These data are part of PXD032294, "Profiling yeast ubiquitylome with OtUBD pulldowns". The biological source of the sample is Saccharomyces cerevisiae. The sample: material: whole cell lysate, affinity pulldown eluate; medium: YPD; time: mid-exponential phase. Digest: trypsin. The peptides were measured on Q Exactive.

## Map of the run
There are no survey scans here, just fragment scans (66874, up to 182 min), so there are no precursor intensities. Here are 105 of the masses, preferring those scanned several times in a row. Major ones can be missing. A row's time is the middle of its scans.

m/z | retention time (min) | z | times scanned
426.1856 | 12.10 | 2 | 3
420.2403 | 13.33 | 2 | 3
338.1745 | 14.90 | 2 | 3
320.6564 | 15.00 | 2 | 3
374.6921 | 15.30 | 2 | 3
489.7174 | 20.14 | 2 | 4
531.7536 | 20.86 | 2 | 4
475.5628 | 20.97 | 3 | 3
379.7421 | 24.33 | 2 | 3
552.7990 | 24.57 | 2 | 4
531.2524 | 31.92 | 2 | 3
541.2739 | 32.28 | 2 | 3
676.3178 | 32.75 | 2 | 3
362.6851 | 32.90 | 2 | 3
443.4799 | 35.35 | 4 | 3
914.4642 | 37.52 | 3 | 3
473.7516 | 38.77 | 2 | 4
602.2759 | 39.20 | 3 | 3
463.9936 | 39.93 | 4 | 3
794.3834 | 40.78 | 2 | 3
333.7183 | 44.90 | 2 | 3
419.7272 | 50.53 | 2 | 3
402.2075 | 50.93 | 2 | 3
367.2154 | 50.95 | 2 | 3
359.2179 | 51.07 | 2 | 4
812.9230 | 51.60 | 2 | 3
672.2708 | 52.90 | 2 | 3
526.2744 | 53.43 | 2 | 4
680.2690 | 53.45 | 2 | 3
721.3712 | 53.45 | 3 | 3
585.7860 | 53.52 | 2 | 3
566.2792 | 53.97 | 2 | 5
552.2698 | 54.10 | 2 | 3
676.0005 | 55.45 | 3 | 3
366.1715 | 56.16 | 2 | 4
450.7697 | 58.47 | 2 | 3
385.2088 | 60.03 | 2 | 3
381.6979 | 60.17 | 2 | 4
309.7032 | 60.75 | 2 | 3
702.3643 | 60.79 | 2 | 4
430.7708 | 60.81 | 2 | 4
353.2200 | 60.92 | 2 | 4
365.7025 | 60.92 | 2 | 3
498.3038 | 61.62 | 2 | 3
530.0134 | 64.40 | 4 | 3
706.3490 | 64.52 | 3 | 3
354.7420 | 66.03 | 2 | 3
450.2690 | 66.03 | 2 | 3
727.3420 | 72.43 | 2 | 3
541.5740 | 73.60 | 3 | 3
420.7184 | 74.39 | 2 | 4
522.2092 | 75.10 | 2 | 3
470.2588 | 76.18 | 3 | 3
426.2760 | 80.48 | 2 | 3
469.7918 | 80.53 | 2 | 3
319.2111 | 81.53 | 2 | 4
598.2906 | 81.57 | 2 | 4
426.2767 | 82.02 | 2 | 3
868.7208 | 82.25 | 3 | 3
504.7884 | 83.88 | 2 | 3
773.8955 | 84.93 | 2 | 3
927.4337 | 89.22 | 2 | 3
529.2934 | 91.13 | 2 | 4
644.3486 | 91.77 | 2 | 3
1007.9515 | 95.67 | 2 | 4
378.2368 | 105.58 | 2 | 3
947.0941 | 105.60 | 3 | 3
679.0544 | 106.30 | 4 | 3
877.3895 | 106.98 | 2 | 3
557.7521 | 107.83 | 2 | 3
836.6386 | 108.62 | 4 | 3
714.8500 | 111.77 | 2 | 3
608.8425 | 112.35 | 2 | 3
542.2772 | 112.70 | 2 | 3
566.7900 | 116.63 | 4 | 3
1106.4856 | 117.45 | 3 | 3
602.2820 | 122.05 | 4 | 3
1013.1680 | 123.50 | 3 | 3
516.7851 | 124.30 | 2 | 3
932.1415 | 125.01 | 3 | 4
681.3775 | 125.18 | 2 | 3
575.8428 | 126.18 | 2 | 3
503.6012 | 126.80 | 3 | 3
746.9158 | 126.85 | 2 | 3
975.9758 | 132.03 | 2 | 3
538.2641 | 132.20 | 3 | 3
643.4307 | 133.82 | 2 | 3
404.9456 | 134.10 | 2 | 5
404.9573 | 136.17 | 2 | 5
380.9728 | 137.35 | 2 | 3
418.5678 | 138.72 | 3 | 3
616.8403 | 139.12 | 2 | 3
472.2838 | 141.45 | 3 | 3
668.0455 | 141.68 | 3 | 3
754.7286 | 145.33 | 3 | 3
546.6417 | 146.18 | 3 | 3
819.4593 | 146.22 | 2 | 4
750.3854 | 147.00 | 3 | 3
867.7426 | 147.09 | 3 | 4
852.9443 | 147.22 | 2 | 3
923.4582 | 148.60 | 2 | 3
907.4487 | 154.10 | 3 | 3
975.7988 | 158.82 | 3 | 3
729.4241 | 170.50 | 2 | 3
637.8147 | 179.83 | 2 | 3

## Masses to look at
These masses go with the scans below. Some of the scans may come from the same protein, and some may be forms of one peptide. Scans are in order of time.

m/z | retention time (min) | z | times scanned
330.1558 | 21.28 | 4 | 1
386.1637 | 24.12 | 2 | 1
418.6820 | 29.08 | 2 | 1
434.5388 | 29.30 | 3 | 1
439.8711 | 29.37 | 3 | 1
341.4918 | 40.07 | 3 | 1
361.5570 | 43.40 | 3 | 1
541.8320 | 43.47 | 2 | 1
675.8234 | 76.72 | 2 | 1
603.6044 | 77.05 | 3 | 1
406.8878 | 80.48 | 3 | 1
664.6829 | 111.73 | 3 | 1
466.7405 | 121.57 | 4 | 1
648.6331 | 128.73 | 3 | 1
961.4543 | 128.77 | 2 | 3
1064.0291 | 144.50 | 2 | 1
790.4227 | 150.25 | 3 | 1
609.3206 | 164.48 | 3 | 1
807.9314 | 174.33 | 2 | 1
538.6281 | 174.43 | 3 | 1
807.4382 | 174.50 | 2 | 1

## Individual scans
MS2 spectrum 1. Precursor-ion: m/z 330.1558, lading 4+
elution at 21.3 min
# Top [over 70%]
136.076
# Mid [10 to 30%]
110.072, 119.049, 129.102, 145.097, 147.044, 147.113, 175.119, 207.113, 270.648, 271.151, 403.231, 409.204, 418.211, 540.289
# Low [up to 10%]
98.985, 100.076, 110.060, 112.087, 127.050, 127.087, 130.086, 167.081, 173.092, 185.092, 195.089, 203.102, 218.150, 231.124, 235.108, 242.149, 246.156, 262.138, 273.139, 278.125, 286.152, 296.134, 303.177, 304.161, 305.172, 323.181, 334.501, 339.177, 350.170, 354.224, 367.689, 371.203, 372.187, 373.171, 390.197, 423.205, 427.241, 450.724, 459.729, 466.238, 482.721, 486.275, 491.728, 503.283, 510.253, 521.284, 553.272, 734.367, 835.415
Peaks accounted for:
ion	m/z
y1	175.119
y2	304.161
y3	403.231
y4	540.289
y4^2	270.648
y5^2	339.177
y6	734.367
y6^2	367.689
y7	835.415
y7^2	418.211
y8^2	491.728
b2	235.108
y2-H2O	286.152
y4-NH3^2	262.138
y7-H2O^2	409.204
y8-CH4SO^2	459.729
y8-H2O^2	482.721
a2	207.113
int(AT-CO)	145.097
int(AT)	173.092
int(GH)	195.089
int(TGH-H2O)	278.125
int(TGH)	296.134
immonium H	110.072
immonium R-NH3	112.087
immonium Y	136.076
Suggested sequence: YATM(ox)TGHHVER 0.99
Source protein: Isoleucine--tRNA ligase, cytoplasmic (ILS1, P09436)

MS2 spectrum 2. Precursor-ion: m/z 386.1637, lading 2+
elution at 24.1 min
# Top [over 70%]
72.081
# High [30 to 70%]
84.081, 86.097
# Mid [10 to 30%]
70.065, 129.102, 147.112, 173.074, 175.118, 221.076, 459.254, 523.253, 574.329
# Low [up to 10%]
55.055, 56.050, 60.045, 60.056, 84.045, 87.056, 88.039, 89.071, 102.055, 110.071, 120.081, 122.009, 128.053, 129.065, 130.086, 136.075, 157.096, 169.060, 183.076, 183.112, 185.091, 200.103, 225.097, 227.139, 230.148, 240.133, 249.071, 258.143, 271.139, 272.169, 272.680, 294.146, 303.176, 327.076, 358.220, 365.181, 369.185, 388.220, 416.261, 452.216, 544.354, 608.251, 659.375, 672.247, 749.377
Peaks accounted for:
ion	m/z
y1	147.112
y2	294.146
y3	365.181
y4	452.216
y5	523.253
y6	672.247
b2	249.071
y1-H2O	129.102
y1-NH3	130.086
y2-CH4SO	230.148
y4-CH4SO	388.220
y5-CH4SO	459.254
y6-CH4SO	608.251
a2	221.076
immonium S	60.045
immonium V	72.081
immonium K-NH3	84.081
Suggested sequence: VC(mmts)ASAM(ox)K 0.99
Source protein: Acetyl-CoA acetyltransferase (ERG10, P41338)

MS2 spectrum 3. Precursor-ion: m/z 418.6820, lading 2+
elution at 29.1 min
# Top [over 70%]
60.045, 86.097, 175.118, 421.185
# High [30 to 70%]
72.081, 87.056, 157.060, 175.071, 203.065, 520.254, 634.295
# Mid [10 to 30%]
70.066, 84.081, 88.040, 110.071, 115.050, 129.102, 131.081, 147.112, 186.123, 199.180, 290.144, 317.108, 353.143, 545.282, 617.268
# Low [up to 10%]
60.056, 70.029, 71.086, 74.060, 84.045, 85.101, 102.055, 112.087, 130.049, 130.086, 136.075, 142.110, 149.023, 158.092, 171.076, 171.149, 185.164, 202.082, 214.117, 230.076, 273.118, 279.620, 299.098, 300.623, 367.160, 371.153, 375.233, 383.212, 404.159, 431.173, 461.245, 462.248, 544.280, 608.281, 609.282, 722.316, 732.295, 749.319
Peaks accounted for:
ion	m/z
y1	175.118
y2	290.144
y3	421.185
y4	520.254
y5	634.295
y6	749.319
b2	203.065
b3	317.108
y1-NH3	158.092
y2-NH3	273.118
y3-NH3	404.159
y5-NH3	617.268
y6-NH3	732.295
b3-H2O	299.098
a1	60.045
a2	175.071
int(NV-CO)	186.123
int(DN-CO)	202.082
int(NV)	214.117
int(DN)	230.076
immonium V	72.081
immonium N	87.056
immonium D	88.040
immonium R-NH3	112.087
Suggested sequence: SDNVMDR 0.99
Source protein: Isoleucine--tRNA ligase, cytoplasmic (ILS1, P09436)

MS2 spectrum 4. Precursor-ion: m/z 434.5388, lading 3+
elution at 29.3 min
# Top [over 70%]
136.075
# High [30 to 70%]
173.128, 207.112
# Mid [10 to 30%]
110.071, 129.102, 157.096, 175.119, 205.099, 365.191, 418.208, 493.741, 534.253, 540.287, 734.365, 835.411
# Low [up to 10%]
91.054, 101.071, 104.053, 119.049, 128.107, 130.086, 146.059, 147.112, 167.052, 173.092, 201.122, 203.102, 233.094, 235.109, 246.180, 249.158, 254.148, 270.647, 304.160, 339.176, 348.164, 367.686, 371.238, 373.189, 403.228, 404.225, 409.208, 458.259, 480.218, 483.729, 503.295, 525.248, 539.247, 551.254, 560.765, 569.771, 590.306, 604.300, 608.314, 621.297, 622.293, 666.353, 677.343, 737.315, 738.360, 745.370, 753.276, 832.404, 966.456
Relative to scan 1, this peptide measures about 16.00 Da lighter. Recurring here: that scan's y3, y4, y4^2, y5^2, y6, y6^2, y7 and y7^2. Shifted by that mass, divided by the ion's charge: scan 1's y8^2 to 483.729.
Peaks accounted for:
ion	m/z
y1	175.119
y2	304.160
y3	403.228
y4	540.287
y4^2	270.647
y5	677.343
y5^2	339.176
y6	734.365
y6^2	367.686
y7	835.411
y7^2	418.208
y8	966.456
y8^2	483.729
y9^2	534.253
y10^2	569.771
b2	235.109
y7-H2O^2	409.208
y9-H2O^2	525.248
y10-H2O^2	560.765
a2	207.112
int(AT)	173.092
int(TM-CO)	205.099
int(TM)	233.094
immonium M	104.053
immonium H	110.071
immonium Y	136.075
Suggested sequence: YATMTGHHVER 0.99
Source protein: Isoleucine--tRNA ligase, cytoplasmic (ILS1, P09436)

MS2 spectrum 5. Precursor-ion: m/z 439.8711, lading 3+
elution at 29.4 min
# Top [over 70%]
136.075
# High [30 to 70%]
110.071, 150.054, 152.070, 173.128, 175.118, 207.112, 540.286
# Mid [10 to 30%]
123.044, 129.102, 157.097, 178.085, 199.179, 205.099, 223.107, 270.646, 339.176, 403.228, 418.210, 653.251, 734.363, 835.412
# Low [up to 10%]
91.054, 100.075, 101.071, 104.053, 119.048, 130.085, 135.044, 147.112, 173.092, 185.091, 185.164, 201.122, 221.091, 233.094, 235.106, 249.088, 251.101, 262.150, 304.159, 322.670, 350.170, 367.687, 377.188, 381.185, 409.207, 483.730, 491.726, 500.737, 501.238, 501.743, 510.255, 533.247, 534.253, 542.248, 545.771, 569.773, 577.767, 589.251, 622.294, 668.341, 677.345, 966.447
The same neutral mass as scan 1, in a different charge state, but 8 min later. Shared peaks include scan 1's y4, y4^2, y5^2, y6, y6^2, y7, y7^2 and y8^2.
Peaks accounted for:
ion	m/z
y1	175.118
y2	304.159
y3	403.228
y4	540.286
y4^2	270.646
y5	677.345
y5^2	339.176
y6	734.363
y6^2	367.687
y7	835.412
y7^2	418.210
y8^2	491.726
y9^2	542.248
y10^2	577.767
b2	235.106
y7-H2O^2	409.207
y9-CH4SO^2	510.255
y9-H2O^2	533.247
y10-CH4SO^2	545.771
a2	207.112
int(AT)	173.092
int(TM(ox))	249.088
immonium M	104.053
immonium H	110.071
immonium Y	136.075
Suggested sequence: YATM(ox)TGHHVER 0.99
Source protein: Isoleucine--tRNA ligase, cytoplasmic (ILS1, P09436)

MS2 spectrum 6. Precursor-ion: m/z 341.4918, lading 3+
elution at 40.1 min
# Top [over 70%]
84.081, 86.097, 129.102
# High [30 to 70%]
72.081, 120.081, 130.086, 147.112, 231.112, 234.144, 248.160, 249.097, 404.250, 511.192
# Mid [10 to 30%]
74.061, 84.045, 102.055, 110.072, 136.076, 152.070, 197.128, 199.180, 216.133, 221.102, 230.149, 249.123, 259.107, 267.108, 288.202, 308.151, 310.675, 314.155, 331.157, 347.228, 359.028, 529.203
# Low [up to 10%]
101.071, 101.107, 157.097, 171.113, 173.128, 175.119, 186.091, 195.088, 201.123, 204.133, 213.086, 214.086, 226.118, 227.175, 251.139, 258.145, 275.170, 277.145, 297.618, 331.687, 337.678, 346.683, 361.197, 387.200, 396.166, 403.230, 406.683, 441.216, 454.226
Peaks accounted for:
ion	m/z
y1	147.112
y1^2	74.061
y2	234.144
y3	347.228
b2	267.108
b4	529.203
y1-H2O	129.102
y1-NH3	130.086
y2-H2O	216.133
b2-H2O	249.097
b3-H2O	396.166
b4-H2O	511.192
a1	102.055
immonium E-H2O	84.045
immonium K-NH3	84.081
immonium L/I	86.097
immonium K	101.107
immonium H	110.072
immonium F	120.081
Suggested sequence: EHFDM(ox)LSK 0.99
Source protein: Isoleucine--tRNA ligase, cytoplasmic (ILS1, P09436)

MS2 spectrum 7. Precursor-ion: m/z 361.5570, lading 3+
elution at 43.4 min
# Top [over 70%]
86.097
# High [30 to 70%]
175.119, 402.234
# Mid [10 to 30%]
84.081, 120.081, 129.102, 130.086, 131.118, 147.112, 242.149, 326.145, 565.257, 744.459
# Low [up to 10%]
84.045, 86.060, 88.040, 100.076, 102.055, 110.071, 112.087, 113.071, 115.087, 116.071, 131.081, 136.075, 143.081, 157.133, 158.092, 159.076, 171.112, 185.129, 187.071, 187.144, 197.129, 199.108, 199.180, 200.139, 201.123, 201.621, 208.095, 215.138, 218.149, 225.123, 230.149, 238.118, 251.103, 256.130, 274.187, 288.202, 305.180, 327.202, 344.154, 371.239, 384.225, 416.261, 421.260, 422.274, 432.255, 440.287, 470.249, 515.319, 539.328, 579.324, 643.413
Peaks accounted for:
ion	m/z
y1	147.112
y2	218.149
y3	305.180
y4	402.234
y4^2	201.621
y5	515.319
y6	643.413
y7	744.459
y8^2	421.260
b2	242.149
y1-H2O	129.102
y1-NH3	130.086
y2-H2O	200.139
y2-NH3	201.123
y4-H2O	384.225
b2-NH3	225.123
int(SA-CO)	131.081
int(SA)	159.076
int(PT-CO)	171.112
int(PT)	199.108
int(TK)	230.149
int(PSA-H2O)	238.118
int(PSA)	256.130
int(PTK)	327.202
int(PTKI)	440.287
immonium Q-NH3	84.045
immonium K-NH3	84.081
immonium L/I	86.097
Suggested sequence: LQPTKIPSAK 0.99
Source protein: C-4 methylsterol oxidase ERG25 (ERG25, P53045)

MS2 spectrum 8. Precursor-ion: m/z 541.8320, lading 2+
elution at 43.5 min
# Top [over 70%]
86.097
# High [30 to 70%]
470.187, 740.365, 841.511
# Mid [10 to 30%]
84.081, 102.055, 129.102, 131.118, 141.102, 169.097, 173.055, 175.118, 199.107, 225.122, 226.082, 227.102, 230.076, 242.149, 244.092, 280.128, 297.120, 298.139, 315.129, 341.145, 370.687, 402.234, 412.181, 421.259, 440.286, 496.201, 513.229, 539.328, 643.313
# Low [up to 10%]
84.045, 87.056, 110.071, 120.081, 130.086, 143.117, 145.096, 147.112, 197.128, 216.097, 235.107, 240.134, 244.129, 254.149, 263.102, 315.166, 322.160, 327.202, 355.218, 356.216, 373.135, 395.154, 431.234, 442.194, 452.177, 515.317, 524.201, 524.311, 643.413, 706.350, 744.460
Same neutral mass as scan 7, at another charge and at about the same time. The peaks in common include that scan's b2, y1, y4, y5, y6, y7 and y8^2.
Peaks accounted for:
ion	m/z
y1	147.112
y4	402.234
y5	515.317
y6	643.413
y7	744.460
y8	841.511
y8^2	421.259
b2	242.149
y1-H2O	129.102
y1-NH3	130.086
b2-NH3	225.122
int(PTK)	327.202
int(PTKI)	440.286
immonium Q-NH3	84.045
immonium K-NH3	84.081
immonium L/I	86.097
Suggested sequence: LQPTKIPSAK 0.99
Source protein: C-4 methylsterol oxidase ERG25 (ERG25, P53045)

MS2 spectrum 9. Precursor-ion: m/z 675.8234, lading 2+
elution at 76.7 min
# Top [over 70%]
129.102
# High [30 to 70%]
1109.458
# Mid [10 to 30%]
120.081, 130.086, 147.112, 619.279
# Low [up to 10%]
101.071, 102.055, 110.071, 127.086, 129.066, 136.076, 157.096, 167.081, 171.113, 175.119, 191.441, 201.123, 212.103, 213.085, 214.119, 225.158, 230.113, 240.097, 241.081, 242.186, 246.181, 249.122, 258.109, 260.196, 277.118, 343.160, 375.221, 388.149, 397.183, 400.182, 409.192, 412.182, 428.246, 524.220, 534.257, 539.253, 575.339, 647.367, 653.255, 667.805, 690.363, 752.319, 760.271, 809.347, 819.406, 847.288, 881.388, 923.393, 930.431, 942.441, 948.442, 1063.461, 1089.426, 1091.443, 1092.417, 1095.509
Peaks accounted for:
ion	m/z
y1	147.112
y2	260.196
y3	409.192
y4	524.220
y5	653.255
y6	752.319
y7	809.347
y8	923.393
y10	1109.458
y11^2	619.279
b2	242.186
b4	428.246
b9	942.441
b10	1091.443
y1-H2O	129.102
y1-NH3	130.086
y10-NH3	1092.417
b2-NH3	225.158
int(ENGV)	400.182
immonium E	102.055
Suggested sequence: LKGENGVEDC(mmts)LK 0.99
Source protein: Isoleucine--tRNA ligase, cytoplasmic (ILS1, P09436)

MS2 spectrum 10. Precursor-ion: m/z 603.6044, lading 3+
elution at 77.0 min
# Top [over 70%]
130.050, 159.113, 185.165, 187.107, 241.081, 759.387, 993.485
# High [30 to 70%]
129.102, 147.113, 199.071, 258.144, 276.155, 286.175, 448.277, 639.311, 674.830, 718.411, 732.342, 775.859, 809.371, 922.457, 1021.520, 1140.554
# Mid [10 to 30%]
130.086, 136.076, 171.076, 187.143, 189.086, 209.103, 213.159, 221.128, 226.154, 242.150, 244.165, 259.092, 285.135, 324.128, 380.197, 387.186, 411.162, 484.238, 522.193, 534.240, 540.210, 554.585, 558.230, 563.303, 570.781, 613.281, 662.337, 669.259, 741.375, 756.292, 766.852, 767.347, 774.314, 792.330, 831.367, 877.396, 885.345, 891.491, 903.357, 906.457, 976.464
Peaks accounted for:
ion	m/z
y1	147.113
y2	276.155
y4	534.240
y5	662.337
y6	759.387
y6^2	380.197
y7	906.457
y8	993.485
y9	1140.554
y9^2	570.781
y10^2	639.311
y11^2	674.830
b6	669.259
b8	903.357
y1-H2O	129.102
y1-NH3	130.086
y2-H2O	258.144
y3-H2O	387.186
y6-H2O	741.375
y8-NH3	976.464
y13-NH3^2	766.852
y14-NH3^2	831.367
b8-H2O	885.345
int(PKEE)	484.238
int(PKEEE)	613.281
y13-NH3^2 13C	767.347
Suggested sequence: (carb)-SESNAHFSFPKEEEK 0.80
Source protein: Isoleucine--tRNA ligase, cytoplasmic (ILS1, P09436), if the peptide is right

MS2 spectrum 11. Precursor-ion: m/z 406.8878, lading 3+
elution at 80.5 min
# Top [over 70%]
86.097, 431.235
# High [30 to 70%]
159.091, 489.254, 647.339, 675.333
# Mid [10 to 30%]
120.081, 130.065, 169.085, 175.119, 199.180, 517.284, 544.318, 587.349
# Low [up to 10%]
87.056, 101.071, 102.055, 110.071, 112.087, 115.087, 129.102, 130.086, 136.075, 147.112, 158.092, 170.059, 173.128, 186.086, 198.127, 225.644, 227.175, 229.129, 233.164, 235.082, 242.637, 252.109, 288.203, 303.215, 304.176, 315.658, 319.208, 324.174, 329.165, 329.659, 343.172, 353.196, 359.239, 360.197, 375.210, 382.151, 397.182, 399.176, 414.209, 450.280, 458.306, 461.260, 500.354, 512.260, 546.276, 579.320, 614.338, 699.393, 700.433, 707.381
Peaks accounted for:
ion	m/z
y1	175.119
y3	360.197
y4	431.235
y5	544.318
b2	304.176
b3	375.210
b4	489.254
b5	675.333
y1-NH3	158.092
y2-NH3	229.129
y3-NH3	343.172
y4-NH3	414.209
b5-H2O^2	329.165
b5-NH3^2	329.659
a4	461.260
a5	647.339
int(AN)	186.086
immonium L/I	86.097
immonium N	87.056
immonium R-NH3	112.087
immonium F	120.081
immonium W	159.091
Suggested sequence: RFANWIANAR 0.99
Source protein: Isoleucine--tRNA ligase, cytoplasmic (ILS1, P09436)

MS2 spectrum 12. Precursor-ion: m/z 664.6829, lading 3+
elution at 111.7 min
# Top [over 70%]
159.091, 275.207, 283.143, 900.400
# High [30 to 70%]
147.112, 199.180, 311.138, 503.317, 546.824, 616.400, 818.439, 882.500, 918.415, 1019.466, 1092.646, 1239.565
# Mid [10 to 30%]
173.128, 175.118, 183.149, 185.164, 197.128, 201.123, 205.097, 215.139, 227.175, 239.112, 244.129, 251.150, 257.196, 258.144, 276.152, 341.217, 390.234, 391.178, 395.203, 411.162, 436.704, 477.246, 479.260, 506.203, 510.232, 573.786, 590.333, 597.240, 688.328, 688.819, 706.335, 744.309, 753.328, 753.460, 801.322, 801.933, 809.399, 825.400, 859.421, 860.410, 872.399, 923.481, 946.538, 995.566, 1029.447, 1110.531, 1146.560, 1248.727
Peaks accounted for:
ion	m/z
y1	147.112
y2	275.207
y3	390.234
y4	503.317
y5	616.400
y6	753.460
y7	882.500
y9	1092.646
y9^2	546.824
y11	1248.727
b2	205.097
b3	391.178
b4	506.203
b6	744.309
b7	801.322
b8	900.400
b10	1110.531
b11	1239.565
b12^2	688.819
b15^2	859.421
y2-H2O	257.196
a8	872.399
int(VP)	197.128
int(II-CO)	199.180
int(II)	227.175
int(TH)	239.112
int(DK)	244.129
int(HI)	251.150
int(THGV)	395.203
int(DTHG)	411.162
int(PIEH)	477.246
int(HIID)	479.260
immonium W	159.091
Suggested sequence: FGWDTHGVPIEHIIDKK 0.99
Source protein: Isoleucine--tRNA ligase, cytoplasmic (ILS1, P09436)

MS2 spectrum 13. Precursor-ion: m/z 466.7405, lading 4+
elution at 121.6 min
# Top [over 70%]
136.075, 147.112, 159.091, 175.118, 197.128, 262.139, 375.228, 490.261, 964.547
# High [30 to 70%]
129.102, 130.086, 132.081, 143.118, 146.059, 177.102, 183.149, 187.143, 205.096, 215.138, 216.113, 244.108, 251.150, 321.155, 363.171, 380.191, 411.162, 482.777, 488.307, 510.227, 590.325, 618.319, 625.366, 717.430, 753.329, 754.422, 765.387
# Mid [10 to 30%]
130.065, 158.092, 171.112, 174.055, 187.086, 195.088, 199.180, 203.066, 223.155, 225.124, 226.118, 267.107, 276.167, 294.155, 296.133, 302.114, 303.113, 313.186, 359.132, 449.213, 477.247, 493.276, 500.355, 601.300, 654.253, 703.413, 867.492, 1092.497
Relative to scan 12, this peptide measures about 128.09 Da lighter. Recurring here: scan 12's b2 and y1. Shifted by that mass, divided by the ion's charge: scan 12's y3 to 262.139 (y2 here), y5 to 488.307 (y4 here), y6 to 625.366 (y5 here), y9 to 964.547 (y8 here), y9^2 to 482.777 (y8^2 here).
Peaks accounted for:
ion	m/z
y1	147.112
y2	262.139
y4	488.307
y5	625.366
y5^2	313.186
y7	867.492
y8	964.547
y8^2	482.777
b2	205.096
y1-H2O	129.102
y1-NH3	130.086
b2-H2O	187.086
a2	177.102
int(HGV)	294.155
int(THG)	296.133
int(GWD)	359.132
int(IEH)	380.191
int(DTHG)	411.162
int(PIEH)	477.247
int(IEHI)	493.276
int(PIEHI)	590.325
int(PIEHII)	703.413
immonium W	159.091
Suggested sequence: FGWDTHGVPIEHIIDK 0.99
Source protein: Isoleucine--tRNA ligase, cytoplasmic (ILS1, P09436)

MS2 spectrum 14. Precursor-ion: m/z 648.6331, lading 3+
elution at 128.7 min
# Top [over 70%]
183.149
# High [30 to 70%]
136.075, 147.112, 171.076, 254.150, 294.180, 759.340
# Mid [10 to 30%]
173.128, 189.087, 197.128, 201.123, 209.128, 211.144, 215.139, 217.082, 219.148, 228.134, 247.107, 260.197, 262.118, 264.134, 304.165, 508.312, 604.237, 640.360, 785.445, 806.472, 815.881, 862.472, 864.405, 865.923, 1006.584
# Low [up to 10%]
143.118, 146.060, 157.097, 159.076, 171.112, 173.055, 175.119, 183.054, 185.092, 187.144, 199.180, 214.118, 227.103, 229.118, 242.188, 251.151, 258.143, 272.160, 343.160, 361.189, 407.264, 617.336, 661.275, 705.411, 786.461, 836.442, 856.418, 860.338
Peaks accounted for:
ion	m/z
y1	147.112
y2	294.180
y3	407.264
y4	508.312
y13^2	759.340
y14^2	815.881
y15^2	864.405
b2	217.082
a2	189.087
int(IND)	343.160
Suggested sequence: TDPIGDEEQSINDTIFK plus a sodium ion in place of a proton (+21.982 Da), site not determined 0.40
Source protein: Isoleucine--tRNA ligase, cytoplasmic (ILS1, P09436), if the peptide is right

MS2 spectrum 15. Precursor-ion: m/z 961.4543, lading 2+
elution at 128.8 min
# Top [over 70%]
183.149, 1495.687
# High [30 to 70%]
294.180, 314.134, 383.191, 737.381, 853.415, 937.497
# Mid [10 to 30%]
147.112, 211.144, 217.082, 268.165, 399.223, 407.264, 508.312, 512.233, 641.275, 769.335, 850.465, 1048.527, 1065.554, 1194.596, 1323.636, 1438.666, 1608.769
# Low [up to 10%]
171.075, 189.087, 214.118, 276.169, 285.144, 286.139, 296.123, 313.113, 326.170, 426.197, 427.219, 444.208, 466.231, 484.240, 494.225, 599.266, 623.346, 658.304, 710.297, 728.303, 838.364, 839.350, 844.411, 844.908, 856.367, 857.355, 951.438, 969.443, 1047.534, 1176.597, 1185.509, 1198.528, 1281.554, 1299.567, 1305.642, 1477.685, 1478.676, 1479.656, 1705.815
Peaks accounted for:
ion	m/z
y1	147.112
y2	294.180
y3	407.264
y4	508.312
y6	737.381
y7	850.465
y8	937.497
y9	1065.554
y10	1194.596
y11	1323.636
y12	1438.666
y13	1495.687
y14	1608.769
y15	1705.815
y15^2	853.415
b2	217.082
b3	314.134
b4	427.219
b5	484.240
b6	599.266
b7	728.303
b8	857.355
b12	1299.567
y2-H2O	276.169
y9-NH3	1048.527
y10-H2O	1176.597
y13-H2O	1477.685
y15-H2O^2	844.411
y15-NH3^2	844.908
b3-H2O	296.123
b5-H2O	466.231
b7-H2O	710.297
b12-H2O	1281.554
a2	189.087
a3	286.139
a4	399.223
int(PI-CO)	183.149
int(PI)	211.144
int(PIG)	268.165
int(DPI)	326.170
int(DPIG)	383.191
int(INDT)	444.208
int(PIGDE)	512.233
int(PIGDEE)	641.275
y13-H2O 13C	1478.676
Suggested sequence: TDPIGDEEQSINDTIFK 0.99
Source protein: Isoleucine--tRNA ligase, cytoplasmic (ILS1, P09436)

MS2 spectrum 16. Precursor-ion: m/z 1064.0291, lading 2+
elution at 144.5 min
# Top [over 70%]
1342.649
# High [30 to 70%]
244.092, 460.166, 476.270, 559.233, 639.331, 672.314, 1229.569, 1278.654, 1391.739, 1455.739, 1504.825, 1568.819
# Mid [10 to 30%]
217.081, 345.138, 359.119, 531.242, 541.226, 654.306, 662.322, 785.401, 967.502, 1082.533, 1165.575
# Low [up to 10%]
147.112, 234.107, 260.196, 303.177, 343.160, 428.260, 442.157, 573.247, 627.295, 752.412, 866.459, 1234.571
Peaks accounted for:
ion	m/z
y1	147.112
y2	260.196
y4	476.270
y5	639.331
y6	752.412
y7	866.459
y8	967.502
y9	1082.533
y10	1229.569
y11	1342.649
y12	1455.739
y13	1568.819
b2	217.081
b3	345.138
b4	460.166
b5	559.233
b6	672.314
b7	785.401
y10-CH4SO	1165.575
y11-CH4SO	1278.654
y12-CH4SO	1391.739
y13-CH4SO	1504.825
b4-H2O	442.157
b5-H2O	541.226
b6-H2O	654.306
a5	531.242
int(DQ)	244.092
int(QDV)	343.160
int(DQD)	359.119
Suggested sequence: TDQDVLIIM(ox)DTNIYSELK 0.99
Source protein: Isoleucine--tRNA ligase, cytoplasmic (ILS1, P09436)

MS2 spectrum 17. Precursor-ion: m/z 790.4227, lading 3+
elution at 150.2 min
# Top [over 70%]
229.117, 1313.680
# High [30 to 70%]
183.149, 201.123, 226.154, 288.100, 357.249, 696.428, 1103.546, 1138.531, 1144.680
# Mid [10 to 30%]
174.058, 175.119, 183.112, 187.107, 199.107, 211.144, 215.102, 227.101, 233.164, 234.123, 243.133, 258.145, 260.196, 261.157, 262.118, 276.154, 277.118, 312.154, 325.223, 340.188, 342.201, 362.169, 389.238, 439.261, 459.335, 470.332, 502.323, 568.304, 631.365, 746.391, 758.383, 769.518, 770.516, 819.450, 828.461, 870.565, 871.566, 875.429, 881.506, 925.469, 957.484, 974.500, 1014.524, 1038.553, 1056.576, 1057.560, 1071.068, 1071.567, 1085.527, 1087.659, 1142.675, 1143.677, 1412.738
Peaks accounted for:
ion	m/z
y2	276.154
y3	389.238
y4	502.323
y5	631.365
y6	746.391
y7	875.429
y8	974.500
y9	1103.546
y11	1313.680
y12	1412.738
y14^2	819.450
y17^2	1014.524
y18^2	1071.068
b2	229.117
b3	342.201
b9	1056.576
y2-H2O	258.145
y9-H2O	1085.527
b9-H2O	1038.553
b10-H2O^2	568.304
b16-H2O^2	925.469
a2	201.123
int(PI-CO)	183.149
int(PI)	211.144
int(PK)	226.154
int(LF-CO)	233.164
int(EL)	243.133
int(LF)	261.157
int(FE)	277.118
int(PKV)	325.223
int(PIE)	340.188
y18^2 13C	1071.567
Suggested sequence: VELFENPKVPIEVEDEILEK 0.99
Source protein: DNA repair protein RAD33 (RAD33, Q04231)
Probably mixed in: VDFVDVEFPEENAGQPEIPLK (3+, m/z 791.39): b2 215.102, y2 260.196, y3 357.249, b3 362.169, y4 470.332, y6 696.428, y8 881.506

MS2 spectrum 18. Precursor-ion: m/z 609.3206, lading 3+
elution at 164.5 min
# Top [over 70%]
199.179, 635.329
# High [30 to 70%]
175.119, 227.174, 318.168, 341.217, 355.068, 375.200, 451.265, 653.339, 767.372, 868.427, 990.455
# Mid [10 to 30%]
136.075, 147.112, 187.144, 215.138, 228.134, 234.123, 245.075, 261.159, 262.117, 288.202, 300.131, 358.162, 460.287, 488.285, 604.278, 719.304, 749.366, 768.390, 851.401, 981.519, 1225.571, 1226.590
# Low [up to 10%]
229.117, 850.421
Peaks accounted for:
ion	m/z
y1	175.119
y2	288.202
y3	451.265
y4	653.339
y6	868.427
y7	981.519
y9	1225.571
b2	227.174
b3	341.217
b4	488.285
y4-H2O	635.329
y6-H2O	850.421
y6-NH3	851.401
a2	199.179
a4	460.287
int(LT-CO)	187.144
int(LT)	215.138
int(LN)	228.134
int(ID)	229.117
int(NF-CO)	234.123
int(DE)	245.075
int(FI)	261.159
int(NF)	262.117
int(IDE)	358.162
int(LNF)	375.200
immonium Y	136.075
Suggested sequence: LLNFIDELTNW(ox)YIR 0.90
Source protein: Isoleucine--tRNA ligase, cytoplasmic (ILS1, P09436)

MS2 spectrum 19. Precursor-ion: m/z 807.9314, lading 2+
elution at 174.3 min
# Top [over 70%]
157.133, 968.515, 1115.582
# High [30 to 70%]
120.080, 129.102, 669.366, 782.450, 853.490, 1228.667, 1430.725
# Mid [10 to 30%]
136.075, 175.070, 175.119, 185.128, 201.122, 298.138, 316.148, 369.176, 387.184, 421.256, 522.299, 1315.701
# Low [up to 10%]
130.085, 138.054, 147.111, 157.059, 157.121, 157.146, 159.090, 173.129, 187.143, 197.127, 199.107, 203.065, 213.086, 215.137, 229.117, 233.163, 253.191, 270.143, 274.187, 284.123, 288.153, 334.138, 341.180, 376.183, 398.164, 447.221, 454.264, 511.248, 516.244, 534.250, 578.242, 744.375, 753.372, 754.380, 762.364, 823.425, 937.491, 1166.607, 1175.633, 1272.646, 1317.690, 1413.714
Peaks accounted for:
ion	m/z
y1	175.119
y2	274.187
y3	421.256
y4	522.299
y5	669.366
y6	782.450
y7	853.490
y8	968.515
y9	1115.582
y10	1228.667
y11	1315.701
y12	1430.725
b2	185.128
b4	387.184
b7	762.364
b4-H2O	369.176
a2	157.133
int(SL-CO)	173.129
int(N(deam)S-CO)	175.070
int(SL)	201.122
int(N(deam)S)	203.065
int(LN(deam))	229.117
int(LN(deam)S-H2O)	298.138
int(LN(deam)S)	316.148
int(FDA)	334.138
int(LFD)	376.183
int(LFDA)	447.221
immonium F	120.080
Suggested sequence: ALN(deam)SLFDALFTFVR 0.99
Source protein: Isoleucine--tRNA ligase, cytoplasmic (ILS1, P09436)

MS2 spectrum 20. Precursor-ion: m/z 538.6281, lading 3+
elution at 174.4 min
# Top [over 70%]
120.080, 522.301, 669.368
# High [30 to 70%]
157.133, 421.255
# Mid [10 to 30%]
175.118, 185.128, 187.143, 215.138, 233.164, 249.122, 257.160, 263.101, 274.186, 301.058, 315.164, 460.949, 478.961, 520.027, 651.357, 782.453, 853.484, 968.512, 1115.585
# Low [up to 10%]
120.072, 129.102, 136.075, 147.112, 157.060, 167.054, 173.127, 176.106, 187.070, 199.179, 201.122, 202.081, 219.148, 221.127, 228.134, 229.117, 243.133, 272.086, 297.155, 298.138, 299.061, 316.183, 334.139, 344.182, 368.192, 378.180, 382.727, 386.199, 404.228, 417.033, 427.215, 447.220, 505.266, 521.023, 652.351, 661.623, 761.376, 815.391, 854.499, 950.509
Compared with scan 19, the neutral mass is about 0.99 Da lighter. Recurring here: scan 19's y2, y3, y4, y5, y6, y7, y8 and y9. Moved by the same mass: that scan's b4 to 386.199, b7 to 761.376.
Peaks accounted for:
ion	m/z
y1	175.118
y2	274.186
y3	421.255
y4	522.301
y5	669.368
y6	782.453
y7	853.484
y8	968.512
y9	1115.585
b2	185.128
b4	386.199
b7	761.376
y2-NH3	257.160
y3-NH3	404.228
y5-H2O	651.357
y6-H2O^2	382.727
y8-H2O	950.509
b4-H2O	368.192
b8-NH3	815.391
a2	157.133
int(SL-CO)	173.127
int(DA)	187.070
int(SL)	201.122
int(NS)	202.081
int(FT-CO)	221.127
int(LN)	228.134
int(FT)	249.122
int(FD)	263.101
int(LNS-H2O)	297.155
int(LNS)	315.164
int(FDA)	334.139
int(LFDA)	447.220
immonium F	120.080
Suggested sequence: ALNSLFDALFTFVR 0.99
Source protein: Isoleucine--tRNA ligase, cytoplasmic (ILS1, P09436)

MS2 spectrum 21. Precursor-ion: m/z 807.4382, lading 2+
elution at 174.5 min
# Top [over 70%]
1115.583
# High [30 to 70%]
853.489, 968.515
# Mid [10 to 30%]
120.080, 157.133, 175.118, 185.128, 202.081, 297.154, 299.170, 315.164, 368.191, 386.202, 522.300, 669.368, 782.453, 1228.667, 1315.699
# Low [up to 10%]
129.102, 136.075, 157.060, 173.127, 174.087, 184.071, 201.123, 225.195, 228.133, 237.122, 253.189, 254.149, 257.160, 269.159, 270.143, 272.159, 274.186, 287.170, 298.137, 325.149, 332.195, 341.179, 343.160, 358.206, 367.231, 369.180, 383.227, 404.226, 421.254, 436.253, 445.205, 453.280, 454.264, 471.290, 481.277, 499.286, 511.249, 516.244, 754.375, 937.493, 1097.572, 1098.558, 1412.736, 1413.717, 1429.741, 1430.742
The same neutral mass as scan 20, at another charge and at about the same time. Shared peaks include scan 20's y2, y3, y4, y5, y6, y7, y8 and y9.
Peaks accounted for:
ion	m/z
y1	175.118
y2	274.186
y3	421.254
y4	522.300
y5	669.368
y6	782.453
y7	853.489
y8	968.515
y9	1115.583
y10	1228.667
y11	1315.699
y12	1429.741
b2	185.128
b3	299.170
b4	386.202
b5	499.286
y2-NH3	257.160
y3-NH3	404.226
y9-H2O	1097.572
y9-NH3	1098.558
b4-H2O	368.191
b4-NH3	369.180
b5-H2O	481.277
a2	157.133
a4	358.206
a5	471.290
int(SL-CO)	173.127
int(NS-CO)	174.087
int(NS-H2O)	184.071
int(SL)	201.123
int(NS)	202.081
int(LN)	228.133
int(LNS-H2O)	297.154
int(LNS)	315.164
int(ALF)	332.195
immonium F	120.080
y12 13C	1430.742
Suggested sequence: ALNSLFDALFTFVR 0.99
Source protein: Isoleucine--tRNA ligase, cytoplasmic (ILS1, P09436)

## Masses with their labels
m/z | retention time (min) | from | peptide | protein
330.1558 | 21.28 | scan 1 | YATM(ox)TGHHVER | ILS1
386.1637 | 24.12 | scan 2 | VC(mmts)ASAM(ox)K | ERG10
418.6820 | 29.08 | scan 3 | SDNVMDR | ILS1
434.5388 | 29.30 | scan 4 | YATMTGHHVER | ILS1
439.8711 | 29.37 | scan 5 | YATM(ox)TGHHVER | ILS1
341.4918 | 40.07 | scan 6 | EHFDM(ox)LSK | ILS1
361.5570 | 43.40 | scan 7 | LQPTKIPSAK | ERG25
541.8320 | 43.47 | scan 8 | LQPTKIPSAK | ERG25
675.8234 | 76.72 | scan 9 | LKGENGVEDC(mmts)LK | ILS1
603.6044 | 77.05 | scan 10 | (carb)-SESNAHFSFPKEEEK (uncertain) | ILS1, if the peptide is right
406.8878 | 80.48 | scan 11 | RFANWIANAR | ILS1
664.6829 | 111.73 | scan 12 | FGWDTHGVPIEHIIDKK | ILS1
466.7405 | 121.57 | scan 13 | FGWDTHGVPIEHIIDK | ILS1
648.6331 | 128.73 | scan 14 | TDPIGDEEQSINDTIFK with a sodium ion in place of a proton (+21.982 Da) (unlocalised) (only a guess) | ILS1, if the peptide is right
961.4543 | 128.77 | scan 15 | TDPIGDEEQSINDTIFK | ILS1
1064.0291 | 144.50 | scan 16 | TDQDVLIIM(ox)DTNIYSELK | ILS1
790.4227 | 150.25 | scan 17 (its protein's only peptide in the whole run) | VELFENPKVPIEVEDEILEK | RAD33 (rests on one peptide)
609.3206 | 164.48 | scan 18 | LLNFIDELTNW(ox)YIR | ILS1
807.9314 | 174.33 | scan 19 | ALN(deam)SLFDALFTFVR | ILS1
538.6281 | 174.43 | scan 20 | ALNSLFDALFTFVR | ILS1
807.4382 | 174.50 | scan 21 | ALNSLFDALFTFVR | ILS1

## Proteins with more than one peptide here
- Scans 1, 3, 4, 5, 6, 9, 11, 12, 13, 15, 16, 18, 19, 20 and 21: 11 peptides of Isoleucine--tRNA ligase, cytoplasmic (ILS1, P09436). These scans cover residues 70-80, 82-98, 445-454, 688-694, 723-736, 742-767, 966-983, 1029-1036 and 1050-1066 of its 1072 residues. Scans 10 and 14 may belong here too.